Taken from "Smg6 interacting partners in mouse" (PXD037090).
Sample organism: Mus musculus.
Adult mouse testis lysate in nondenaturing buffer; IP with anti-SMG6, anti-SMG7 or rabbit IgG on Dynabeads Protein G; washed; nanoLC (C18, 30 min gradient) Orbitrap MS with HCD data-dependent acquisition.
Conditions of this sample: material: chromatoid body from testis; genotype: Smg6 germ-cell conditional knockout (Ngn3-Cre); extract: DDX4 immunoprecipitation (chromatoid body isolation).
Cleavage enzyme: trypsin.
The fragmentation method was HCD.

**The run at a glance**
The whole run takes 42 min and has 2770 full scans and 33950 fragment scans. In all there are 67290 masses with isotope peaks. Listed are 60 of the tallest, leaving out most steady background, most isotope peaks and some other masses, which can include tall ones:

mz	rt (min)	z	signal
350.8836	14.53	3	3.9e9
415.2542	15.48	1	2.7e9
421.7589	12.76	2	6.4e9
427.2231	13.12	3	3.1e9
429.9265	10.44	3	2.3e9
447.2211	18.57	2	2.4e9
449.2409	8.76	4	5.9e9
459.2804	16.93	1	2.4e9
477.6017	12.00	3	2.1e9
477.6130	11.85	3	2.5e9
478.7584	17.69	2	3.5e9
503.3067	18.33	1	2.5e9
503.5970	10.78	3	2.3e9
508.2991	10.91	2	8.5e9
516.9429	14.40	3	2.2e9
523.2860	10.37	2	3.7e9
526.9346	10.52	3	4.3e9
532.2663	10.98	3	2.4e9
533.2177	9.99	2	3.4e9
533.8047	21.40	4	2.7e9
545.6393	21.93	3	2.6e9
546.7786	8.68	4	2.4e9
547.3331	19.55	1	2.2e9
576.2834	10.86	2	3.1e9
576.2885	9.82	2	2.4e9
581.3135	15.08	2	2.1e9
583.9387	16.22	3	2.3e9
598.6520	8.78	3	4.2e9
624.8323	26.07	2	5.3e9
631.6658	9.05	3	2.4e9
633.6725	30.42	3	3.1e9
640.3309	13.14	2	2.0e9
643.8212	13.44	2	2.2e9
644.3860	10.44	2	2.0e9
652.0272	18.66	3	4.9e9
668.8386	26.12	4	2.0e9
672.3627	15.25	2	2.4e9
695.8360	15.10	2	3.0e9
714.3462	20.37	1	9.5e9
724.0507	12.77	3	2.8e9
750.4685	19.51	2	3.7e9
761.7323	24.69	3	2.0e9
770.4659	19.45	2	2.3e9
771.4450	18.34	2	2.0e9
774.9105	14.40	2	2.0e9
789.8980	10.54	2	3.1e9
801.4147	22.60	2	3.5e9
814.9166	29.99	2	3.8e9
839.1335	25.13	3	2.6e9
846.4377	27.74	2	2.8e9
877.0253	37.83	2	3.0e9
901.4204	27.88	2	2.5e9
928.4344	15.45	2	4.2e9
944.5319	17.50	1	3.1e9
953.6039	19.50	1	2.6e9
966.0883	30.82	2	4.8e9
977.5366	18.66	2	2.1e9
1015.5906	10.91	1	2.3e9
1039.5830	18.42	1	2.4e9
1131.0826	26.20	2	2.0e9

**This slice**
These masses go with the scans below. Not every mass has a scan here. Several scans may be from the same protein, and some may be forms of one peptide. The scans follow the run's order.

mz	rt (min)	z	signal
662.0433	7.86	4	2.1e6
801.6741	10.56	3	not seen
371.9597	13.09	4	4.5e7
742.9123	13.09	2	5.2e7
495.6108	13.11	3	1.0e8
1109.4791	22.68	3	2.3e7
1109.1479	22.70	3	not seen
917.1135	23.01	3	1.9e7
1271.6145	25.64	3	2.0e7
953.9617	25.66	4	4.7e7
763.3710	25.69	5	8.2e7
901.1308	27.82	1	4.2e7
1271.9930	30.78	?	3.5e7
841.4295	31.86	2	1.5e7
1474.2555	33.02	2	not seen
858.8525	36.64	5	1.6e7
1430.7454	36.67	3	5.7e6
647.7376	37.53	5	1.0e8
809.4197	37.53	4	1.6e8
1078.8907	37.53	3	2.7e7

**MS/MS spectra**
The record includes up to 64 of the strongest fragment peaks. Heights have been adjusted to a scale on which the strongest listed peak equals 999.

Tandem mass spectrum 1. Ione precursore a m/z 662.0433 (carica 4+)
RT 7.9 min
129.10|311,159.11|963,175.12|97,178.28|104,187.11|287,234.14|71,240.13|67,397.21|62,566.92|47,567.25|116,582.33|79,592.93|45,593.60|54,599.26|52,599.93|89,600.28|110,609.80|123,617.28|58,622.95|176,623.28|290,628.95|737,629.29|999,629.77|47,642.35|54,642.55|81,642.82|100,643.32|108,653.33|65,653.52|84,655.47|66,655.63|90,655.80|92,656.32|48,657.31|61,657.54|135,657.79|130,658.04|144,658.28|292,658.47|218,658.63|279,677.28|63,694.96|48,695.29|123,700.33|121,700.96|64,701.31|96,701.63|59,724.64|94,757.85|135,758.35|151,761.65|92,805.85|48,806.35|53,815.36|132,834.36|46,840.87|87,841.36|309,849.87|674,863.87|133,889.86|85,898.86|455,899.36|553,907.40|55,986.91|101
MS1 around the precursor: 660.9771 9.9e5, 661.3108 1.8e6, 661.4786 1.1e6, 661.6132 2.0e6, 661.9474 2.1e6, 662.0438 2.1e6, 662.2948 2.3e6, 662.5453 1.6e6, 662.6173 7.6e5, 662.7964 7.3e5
Peak labels: 841.36 y7, 658.04 prec-NH3++++ isotope, 657.54 prec-H2O++++, 657.79 prec-NH3++++, 567.25 y14+++, 175.12 y1, 657.31 b5, 806.35 b12++ isotope, 805.85 b12++, 629.77 y20++++, 834.36 b13++
Best hit: ERELEEC(cam)QRNHEGHEDDGHIR
Match confidence: 90%
Source protein: E3 ubiquitin-protein ligase CHIP (Stub1, Q9WUD1)

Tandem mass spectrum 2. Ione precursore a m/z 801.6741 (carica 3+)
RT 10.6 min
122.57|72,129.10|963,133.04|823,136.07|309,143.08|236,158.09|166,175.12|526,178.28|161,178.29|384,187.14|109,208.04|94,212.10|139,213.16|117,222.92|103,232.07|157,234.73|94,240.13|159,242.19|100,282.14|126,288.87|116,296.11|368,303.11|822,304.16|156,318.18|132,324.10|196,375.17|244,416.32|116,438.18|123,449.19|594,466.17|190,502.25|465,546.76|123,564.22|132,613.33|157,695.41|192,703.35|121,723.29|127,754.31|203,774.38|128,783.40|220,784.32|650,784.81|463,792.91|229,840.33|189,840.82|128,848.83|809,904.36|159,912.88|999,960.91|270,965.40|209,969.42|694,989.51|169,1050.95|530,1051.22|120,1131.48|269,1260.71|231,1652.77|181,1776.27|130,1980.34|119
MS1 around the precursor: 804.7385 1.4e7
Peak labels: 912.88 y14++, 133.04 C(cam) immonium, 303.11 b3, 848.83 y13++, 969.42 y15++, 784.32 y12++, 449.19 y3, 1050.95 y16++, 175.12 y1, 296.11 int C(cam)Y-CO, 136.07 Y immonium, 960.91 y15-NH3++, 143.08 b2, 965.40 y7, 754.31 y17+++, 324.10 int C(cam)Y, 466.17 b4, 158.09 y1-NH3, 904.36 y14-NH3++, 232.07 int AC(cam), 564.22 y4, 438.18 a4, 242.19 int LK
Best hit: AAC(cam)YLKEGNC(cam)RDC(cam)IQDC(cam)NR
Match confidence: 99%
Source protein: Sperm-associated antigen 1 (Spag1, Q80ZX8)

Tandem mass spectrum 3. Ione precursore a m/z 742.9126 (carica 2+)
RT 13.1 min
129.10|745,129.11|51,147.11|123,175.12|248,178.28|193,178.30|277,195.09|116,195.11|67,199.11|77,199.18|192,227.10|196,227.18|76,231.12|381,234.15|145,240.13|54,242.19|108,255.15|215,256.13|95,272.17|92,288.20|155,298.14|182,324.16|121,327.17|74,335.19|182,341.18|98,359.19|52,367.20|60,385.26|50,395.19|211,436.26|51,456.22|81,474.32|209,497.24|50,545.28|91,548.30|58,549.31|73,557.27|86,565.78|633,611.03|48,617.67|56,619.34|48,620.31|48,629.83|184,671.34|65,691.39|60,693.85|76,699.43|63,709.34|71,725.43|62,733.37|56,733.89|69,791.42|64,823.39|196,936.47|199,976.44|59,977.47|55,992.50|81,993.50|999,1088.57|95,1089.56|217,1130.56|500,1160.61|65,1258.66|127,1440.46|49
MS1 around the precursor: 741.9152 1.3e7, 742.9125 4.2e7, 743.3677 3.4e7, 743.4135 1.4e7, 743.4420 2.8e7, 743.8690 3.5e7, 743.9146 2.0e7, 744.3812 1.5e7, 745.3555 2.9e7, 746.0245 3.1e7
Peak labels: 993.50 y8, 565.78 y9++, 1130.56 y9, 175.12 y1, 474.32 b4-H2O, 936.47 y7, 823.39 y6, 199.18 a2, 629.83 y10++, 1258.66 y10, 195.09 int HG, 242.19 int LK, 557.27 y9-NH3++, 227.18 b2, 549.31 y4, 709.34 y5, 733.89 prec-H2O++, 129.11 R immonium, 497.24 y8++
Best hit: ILKHGINC(cam)FINR
Match confidence: 99%
Source protein: T-complex protein 1 subunit beta (Cct2, P80314)

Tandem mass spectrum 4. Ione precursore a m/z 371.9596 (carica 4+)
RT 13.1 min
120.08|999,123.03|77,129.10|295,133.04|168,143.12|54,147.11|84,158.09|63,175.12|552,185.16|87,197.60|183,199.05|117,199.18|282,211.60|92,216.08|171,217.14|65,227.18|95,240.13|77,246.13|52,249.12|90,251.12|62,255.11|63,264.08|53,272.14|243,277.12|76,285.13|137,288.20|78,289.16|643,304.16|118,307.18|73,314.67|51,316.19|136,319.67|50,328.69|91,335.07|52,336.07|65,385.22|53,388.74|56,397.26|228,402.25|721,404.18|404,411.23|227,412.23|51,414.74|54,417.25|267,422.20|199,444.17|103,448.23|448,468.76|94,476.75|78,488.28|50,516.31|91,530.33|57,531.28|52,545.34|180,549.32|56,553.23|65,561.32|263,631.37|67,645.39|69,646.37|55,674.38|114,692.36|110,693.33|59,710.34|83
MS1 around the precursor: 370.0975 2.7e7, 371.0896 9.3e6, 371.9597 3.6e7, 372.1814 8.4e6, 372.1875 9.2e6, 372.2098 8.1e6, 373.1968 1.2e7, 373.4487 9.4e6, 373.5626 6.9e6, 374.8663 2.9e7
Peak labels: 120.08 F immonium, 402.25 y3, 289.16 y2, 175.12 y1, 199.18 a2, 272.14 y2-NH3, 133.04 C(cam) immonium, 227.18 b2, 468.76 b8++, 158.09 y1-NH3, 388.74 b7++, 385.22 y3-NH3
Best hit: ILKHGINC(cam)FINR
Match confidence: 99%
Source protein: T-complex protein 1 subunit beta (Cct2, P80314)

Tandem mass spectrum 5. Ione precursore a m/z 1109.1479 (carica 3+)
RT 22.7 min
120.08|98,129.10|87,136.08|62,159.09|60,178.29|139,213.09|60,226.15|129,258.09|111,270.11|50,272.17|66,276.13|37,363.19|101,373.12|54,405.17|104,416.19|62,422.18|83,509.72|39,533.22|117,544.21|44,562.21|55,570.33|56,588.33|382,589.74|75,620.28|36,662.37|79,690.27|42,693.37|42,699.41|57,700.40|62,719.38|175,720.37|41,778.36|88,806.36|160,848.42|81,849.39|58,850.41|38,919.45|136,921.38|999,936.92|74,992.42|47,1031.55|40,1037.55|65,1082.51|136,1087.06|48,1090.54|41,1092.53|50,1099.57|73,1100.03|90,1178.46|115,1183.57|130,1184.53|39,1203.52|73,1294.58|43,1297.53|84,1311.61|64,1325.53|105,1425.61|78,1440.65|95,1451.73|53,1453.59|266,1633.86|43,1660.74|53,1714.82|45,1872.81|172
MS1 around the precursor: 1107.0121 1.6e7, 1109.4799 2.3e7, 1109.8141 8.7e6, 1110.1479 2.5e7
Peak labels: 921.38 b8, 588.33 y5, 1453.59 b12, 719.38 y6, 1872.81 y16, 806.36 b7, 919.45 y8, 1082.51 y9, 1183.57 y10, 226.15 int PK, 533.22 int PC(cam)FQ, 1178.46 b10, 258.09 int PC(cam), 1325.53 b11, 363.19 y3, 120.08 F immonium, 1440.65 y12, 778.36 a7, 129.10 y1-H2O, 1297.53 a11, 848.42 y7, 589.74 b10++, 936.92 y16++, 1311.61 y11, 136.08 Y immonium, 416.19 b4, 213.09 int DP, 159.09 W immonium, 570.33 y5-H2O, 562.21 int PDGYE, 373.12 int DPC(cam), 1660.74 y14, 270.11 int PDG, 992.42 y17-NH3++, 1294.58 y11-NH3, 690.27 int PDGYEQ, 509.72 b9++, 276.13 int FQ, 620.28 b6
Best hit: GSRDFGWDPC(cam)FQPDGYEQTYAEMPKSEK
Match confidence: 99%
Source protein: Inosine triphosphate pyrophosphatase (Itpa, Q9D892)

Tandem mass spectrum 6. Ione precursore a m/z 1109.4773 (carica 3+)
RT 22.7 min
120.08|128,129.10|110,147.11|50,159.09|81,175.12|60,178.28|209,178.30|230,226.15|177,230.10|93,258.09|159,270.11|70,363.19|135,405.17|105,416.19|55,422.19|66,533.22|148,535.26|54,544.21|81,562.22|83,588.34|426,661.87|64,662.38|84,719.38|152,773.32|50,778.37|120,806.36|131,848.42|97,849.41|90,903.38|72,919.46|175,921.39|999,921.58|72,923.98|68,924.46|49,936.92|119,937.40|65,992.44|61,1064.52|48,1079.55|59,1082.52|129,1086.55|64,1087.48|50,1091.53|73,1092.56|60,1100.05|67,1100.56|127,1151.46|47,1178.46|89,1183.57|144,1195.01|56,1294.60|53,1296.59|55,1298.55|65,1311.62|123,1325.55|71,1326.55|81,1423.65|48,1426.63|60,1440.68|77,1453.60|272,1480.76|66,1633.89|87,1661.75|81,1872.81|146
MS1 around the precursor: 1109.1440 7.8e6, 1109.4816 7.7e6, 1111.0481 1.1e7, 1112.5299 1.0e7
Peak labels: 921.39 b8, 588.34 y5, 1453.60 b12, 226.15 int PK, 919.46 y8, 258.09 int PC(cam), 719.38 y6, 533.22 int PC(cam)FQ, 1872.81 y16, 1183.57 y10, 363.19 y3, 806.36 b7, 1082.52 y9, 120.08 F immonium, 1311.62 y11, 778.37 a7, 936.92 y16++, 129.10 y1-H2O, 848.42 y7, 230.10 int PC(cam)-CO, 1178.46 b10, 562.22 int PDGYE, 159.09 W immonium, 1326.55 b11 isotope, 1440.68 y12, 903.38 b8-H2O, 1325.55 b11, 270.11 int PDG, 992.44 y17-NH3++, 1195.01 b20-H2O++, 416.19 b4, 1294.60 y11-NH3, 147.11 y1, 1423.65 y12-NH3, 1064.52 y9-H2O
Best hit: GSRDFGWDPC(cam)FQPDGYEQTYAEMPKSEK selected as M+1
Match confidence: 99%
Source protein: Inosine triphosphate pyrophosphatase (Itpa, Q9D892)

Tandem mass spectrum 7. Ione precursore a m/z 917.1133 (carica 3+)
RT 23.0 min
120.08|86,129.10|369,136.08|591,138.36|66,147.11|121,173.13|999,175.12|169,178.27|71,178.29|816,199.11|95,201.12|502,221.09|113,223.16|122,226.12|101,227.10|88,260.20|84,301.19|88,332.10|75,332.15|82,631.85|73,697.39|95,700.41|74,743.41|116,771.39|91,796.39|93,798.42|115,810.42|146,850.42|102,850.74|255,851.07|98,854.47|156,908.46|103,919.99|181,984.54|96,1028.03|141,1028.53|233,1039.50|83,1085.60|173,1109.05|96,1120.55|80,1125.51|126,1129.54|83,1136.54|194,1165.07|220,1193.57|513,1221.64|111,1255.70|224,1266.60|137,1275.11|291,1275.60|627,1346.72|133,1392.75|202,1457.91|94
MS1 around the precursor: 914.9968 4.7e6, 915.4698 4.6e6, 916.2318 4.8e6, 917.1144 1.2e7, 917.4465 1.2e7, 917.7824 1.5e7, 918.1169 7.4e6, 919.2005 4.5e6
Peak labels: 173.13 a2, 1275.60 y24++ isotope, 136.08 Y immonium, 1193.57 y23++, 201.12 b2, 129.10 y1-H2O, 1275.11 y24++, 1028.53 y19++ isotope, 1255.70 y12, 1165.07 y22++, 1392.75 y13, 1136.54 y21++, 919.99 y17++, 1085.60 y10, 854.47 y16++, 1028.03 y19++, 1266.60 y24-NH3++, 147.11 y1, 743.41 y7, 221.09 int YG, 984.54 y9, 199.11 int TP, 301.19 y3, 332.10 int GGGC(cam)
Best hit: TVYGGGC(cam)SEMLMAHAVTQLANRTPGK
Match confidence: 99%
Source protein: T-complex protein 1 subunit beta (Cct2, P80314)

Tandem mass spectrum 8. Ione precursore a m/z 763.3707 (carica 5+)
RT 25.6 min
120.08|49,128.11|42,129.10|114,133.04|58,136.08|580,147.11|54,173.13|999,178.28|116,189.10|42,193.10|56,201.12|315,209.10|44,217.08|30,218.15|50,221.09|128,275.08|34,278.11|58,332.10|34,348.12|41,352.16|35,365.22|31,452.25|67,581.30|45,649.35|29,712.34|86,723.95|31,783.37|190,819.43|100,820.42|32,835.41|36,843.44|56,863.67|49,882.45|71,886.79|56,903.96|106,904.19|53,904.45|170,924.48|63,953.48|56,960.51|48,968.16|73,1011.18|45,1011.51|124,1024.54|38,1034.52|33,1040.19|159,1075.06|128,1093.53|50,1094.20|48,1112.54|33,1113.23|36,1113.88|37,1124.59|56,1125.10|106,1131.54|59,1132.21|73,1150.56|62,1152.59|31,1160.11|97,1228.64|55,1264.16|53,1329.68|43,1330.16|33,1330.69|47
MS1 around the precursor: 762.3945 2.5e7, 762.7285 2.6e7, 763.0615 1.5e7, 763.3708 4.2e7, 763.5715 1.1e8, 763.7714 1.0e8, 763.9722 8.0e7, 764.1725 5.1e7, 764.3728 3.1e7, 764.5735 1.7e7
Peak labels: 173.13 a2, 136.08 Y immonium, 201.12 b2, 783.37 y7, 1040.19 y29+++, 1075.06 y20++, 221.09 int YG, 1011.51 y28+++ isotope, 129.10 y1-H2O, 1125.10 y21++ isotope, 903.96 y17++, 819.43 y23+++, 1160.11 y22++, 712.34 y6, 968.16 y27+++, 882.45 y8, 452.25 y4, 924.48 y26+++, 1150.56 y33+++, 1131.54 y32+++, 278.11 int YGG, 133.04 C(cam) immonium, 193.10 int YG-CO, 1124.59 y21++, 953.48 y9, 886.79 y25+++, 1228.64 y23++, 147.11 y1, 1264.16 y24++, 1093.53 y30+++, 218.15 y2, 120.08 F immonium, 960.51 y18++, 581.30 y5, 1011.18 y28+++, 209.10 int AH, 1329.68 y25++, 348.12 int SEM, 1024.54 y19++, 275.08 int GGC(cam), 332.10 int GGGC(cam), 1034.52 b30+++, 1112.54 y31+++, 365.22 y3, 217.08 int SE
Best hit: TVYGGGC(cam)SEMLMAHAVTQLANRTPGKEAVAMESFAK
Match confidence: 99%
Source protein: T-complex protein 1 subunit beta (Cct2, P80314)

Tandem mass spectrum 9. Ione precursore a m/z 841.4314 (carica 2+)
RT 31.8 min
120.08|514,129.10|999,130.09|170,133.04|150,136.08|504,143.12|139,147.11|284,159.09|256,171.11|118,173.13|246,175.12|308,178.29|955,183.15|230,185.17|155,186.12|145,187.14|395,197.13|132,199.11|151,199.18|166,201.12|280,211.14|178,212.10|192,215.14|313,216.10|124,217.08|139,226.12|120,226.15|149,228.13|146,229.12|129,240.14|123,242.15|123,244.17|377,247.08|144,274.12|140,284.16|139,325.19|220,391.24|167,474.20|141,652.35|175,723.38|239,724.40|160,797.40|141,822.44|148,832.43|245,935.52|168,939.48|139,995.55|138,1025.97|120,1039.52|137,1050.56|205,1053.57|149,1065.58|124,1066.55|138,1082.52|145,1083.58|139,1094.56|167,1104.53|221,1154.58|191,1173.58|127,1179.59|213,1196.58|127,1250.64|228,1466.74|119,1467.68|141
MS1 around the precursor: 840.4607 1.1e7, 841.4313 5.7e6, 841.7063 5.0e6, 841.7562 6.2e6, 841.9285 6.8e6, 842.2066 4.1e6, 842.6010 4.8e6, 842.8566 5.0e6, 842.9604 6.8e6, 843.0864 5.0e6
Peak labels: none made
Best hit: not identified
Part of the spectrum fits: ITSEAEDLVANFFPK (2+), giving 147.11 y1, 215.14 b2, 244.17 y2, 391.24 y3, 652.35 y5, 723.38 y6, 1050.56 y9, 1250.64 y11

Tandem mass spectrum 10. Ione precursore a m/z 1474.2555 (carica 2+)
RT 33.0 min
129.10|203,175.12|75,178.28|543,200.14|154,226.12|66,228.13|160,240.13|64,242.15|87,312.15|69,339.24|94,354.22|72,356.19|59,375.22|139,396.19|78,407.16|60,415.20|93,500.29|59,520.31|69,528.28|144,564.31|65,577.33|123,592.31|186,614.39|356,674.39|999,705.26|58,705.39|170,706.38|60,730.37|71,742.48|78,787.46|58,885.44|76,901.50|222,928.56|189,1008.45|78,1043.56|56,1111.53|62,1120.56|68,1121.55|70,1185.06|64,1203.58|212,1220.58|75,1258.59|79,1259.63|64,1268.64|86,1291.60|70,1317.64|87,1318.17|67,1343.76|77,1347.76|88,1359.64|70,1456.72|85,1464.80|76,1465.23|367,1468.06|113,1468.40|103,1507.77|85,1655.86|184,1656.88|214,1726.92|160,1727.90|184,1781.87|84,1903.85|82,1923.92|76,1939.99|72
Peak labels: 674.39 y6, 901.50 y9, 129.10 y1-H2O, 592.31 b6-NH3, 705.39 b7-NH3, 228.13 b2, 200.14 a2, 528.28 int PGPYI, 577.33 y5, 415.20 int PGPY, 242.15 int ALG, 396.19 b4-NH3, 520.31 y4, 356.19 b3, 787.46 y7
Best hit: QVQGPVLVEDTC(cam)LC(cam)FNALGGLPGPYIK selected as M+2
Match confidence: 85%
Runners-up: QVQGPVLVEDTC(cam)LC(cam)FN(deam)ALGGLPGPYIK selected as M+1 5%
Deamidation and a 13C precursor both add about 1 Da.
Source protein: Inosine triphosphate pyrophosphatase (Itpa, Q9D892)

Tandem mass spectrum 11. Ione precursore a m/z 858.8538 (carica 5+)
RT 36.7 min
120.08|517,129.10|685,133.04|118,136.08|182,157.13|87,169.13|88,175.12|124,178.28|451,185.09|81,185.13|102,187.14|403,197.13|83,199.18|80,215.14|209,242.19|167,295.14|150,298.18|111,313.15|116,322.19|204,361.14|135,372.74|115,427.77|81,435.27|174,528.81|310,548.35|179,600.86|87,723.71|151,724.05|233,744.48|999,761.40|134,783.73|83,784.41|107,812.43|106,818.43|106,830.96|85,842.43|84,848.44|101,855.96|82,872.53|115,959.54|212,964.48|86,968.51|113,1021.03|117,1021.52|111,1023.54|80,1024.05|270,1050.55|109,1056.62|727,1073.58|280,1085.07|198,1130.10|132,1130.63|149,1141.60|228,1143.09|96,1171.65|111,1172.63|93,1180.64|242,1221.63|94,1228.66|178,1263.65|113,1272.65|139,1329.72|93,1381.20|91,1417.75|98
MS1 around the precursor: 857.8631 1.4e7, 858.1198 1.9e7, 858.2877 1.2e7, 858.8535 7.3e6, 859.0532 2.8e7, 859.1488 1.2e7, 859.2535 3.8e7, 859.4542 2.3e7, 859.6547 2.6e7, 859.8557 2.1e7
Peak labels: 744.48 y6, 1056.62 y9, 120.08 F immonium, 528.81 y9++, 724.05 b20+++ isotope, 1141.60 b21++, 322.19 y2, 1085.07 b20++, 136.08 Y immonium, 548.35 y4, 1228.66 y11, 435.27 y3, 242.19 b2, 723.71 b20+++, 295.14 int PSQ-H2O, 361.14 int STGD, 761.40 b21+++, 175.12 y1, 133.04 C(cam) immonium, 313.15 int PSQ, 872.53 y7, 372.74 y6++, 1263.65 b23-NH3++, 1171.65 y10, 1021.52 b28+++, 185.13 int LA, 848.44 b23+++, 1221.63 b22++, 1329.72 y12, 1381.20 b25++, 169.13 int PV-CO, 157.13 int LA-CO, 600.86 b11++, 197.13 int PV, 185.09 int PS
Best hit: LKPEGLHQLLAGFEDKSAYALC(cam)TFALSTGDPSQPVLLFR
Match confidence: 90%
Source protein: Inosine triphosphate pyrophosphatase (Itpa, Q9D892)

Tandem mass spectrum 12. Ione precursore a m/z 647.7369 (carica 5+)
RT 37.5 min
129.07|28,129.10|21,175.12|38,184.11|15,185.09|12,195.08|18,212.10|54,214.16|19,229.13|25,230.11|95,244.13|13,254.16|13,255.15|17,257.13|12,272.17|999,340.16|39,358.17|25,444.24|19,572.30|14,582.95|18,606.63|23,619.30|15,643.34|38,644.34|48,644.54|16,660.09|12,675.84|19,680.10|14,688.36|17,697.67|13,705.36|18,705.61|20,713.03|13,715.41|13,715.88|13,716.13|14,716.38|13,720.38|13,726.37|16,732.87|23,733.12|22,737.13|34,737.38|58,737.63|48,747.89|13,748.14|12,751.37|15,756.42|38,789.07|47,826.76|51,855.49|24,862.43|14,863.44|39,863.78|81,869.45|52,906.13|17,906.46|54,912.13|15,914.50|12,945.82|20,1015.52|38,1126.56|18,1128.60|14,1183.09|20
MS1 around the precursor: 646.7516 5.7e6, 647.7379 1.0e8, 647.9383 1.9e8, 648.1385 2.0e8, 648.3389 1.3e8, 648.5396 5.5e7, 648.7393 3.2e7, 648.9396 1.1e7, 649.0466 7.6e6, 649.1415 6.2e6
Peak labels: 272.17 y2, 230.11 b3, 212.10 b3-H2O, 340.16 b4-H2O, 175.12 y1, 129.07 b2, 358.17 b4, 229.13 int QQ-CO, 444.24 int TVKD, 255.15 y2-NH3, 244.13 int KD, 715.41 y6, 747.89 b14-H2O++, 254.16 y2-H2O, 257.13 int QQ
Best hit: GATQQILDEAERSLHDALC(cam)VLAQTVKDPR
Match confidence: 90%
Source protein: T-complex protein 1 subunit beta (Cct2, P80314)

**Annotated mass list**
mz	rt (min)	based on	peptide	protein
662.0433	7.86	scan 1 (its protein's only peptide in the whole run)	ERELEEC(cam)QRNHEGHEDDGHIR	Stub1 (rests on one peptide)
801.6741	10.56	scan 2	AAC(cam)YLKEGNC(cam)RDC(cam)IQDC(cam)NR	Spag1
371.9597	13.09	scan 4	ILKHGINC(cam)FINR	Cct2
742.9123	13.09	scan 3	ILKHGINC(cam)FINR	Cct2
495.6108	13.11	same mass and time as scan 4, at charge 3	ILKHGINC(cam)FINR	Cct2
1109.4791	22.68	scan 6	GSRDFGWDPC(cam)FQPDGYEQTYAEMPKSEK selected as M+1	Itpa
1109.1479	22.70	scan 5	GSRDFGWDPC(cam)FQPDGYEQTYAEMPKSEK	Itpa
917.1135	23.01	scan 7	TVYGGGC(cam)SEMLMAHAVTQLANRTPGK	Cct2
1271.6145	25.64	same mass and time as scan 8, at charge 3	TVYGGGC(cam)SEMLMAHAVTQLANRTPGKEAVAMESFAK	Cct2
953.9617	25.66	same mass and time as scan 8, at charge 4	TVYGGGC(cam)SEMLMAHAVTQLANRTPGKEAVAMESFAK	Cct2
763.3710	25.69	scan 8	TVYGGGC(cam)SEMLMAHAVTQLANRTPGKEAVAMESFAK	Cct2
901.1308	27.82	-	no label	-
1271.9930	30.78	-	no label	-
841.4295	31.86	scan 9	no label	-
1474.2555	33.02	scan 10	QVQGPVLVEDTC(cam)LC(cam)FNALGGLPGPYIK selected as M+2	Itpa
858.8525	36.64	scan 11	LKPEGLHQLLAGFEDKSAYALC(cam)TFALSTGDPSQPVLLFR	Itpa
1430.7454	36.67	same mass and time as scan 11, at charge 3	LKPEGLHQLLAGFEDKSAYALC(cam)TFALSTGDPSQPVLLFR	Itpa
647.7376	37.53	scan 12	GATQQILDEAERSLHDALC(cam)VLAQTVKDPR	Cct2
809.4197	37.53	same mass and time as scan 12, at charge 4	GATQQILDEAERSLHDALC(cam)VLAQTVKDPR	Cct2
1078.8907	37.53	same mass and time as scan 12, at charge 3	GATQQILDEAERSLHDALC(cam)VLAQTVKDPR	Cct2

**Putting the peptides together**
- Scans 3, 4, 7, 8 and 12: 4 peptides of T-complex protein 1 subunit beta (Cct2, P80314). These scans cover residues 282-293 and 377-441 of its 535 residues.
- Scans 5, 6, 10 and 11: 3 peptides of Inosine triphosphate pyrophosphatase (Itpa, Q9D892). These scans cover residues 63-89, 95-133 and 145-172 of its 198 residues.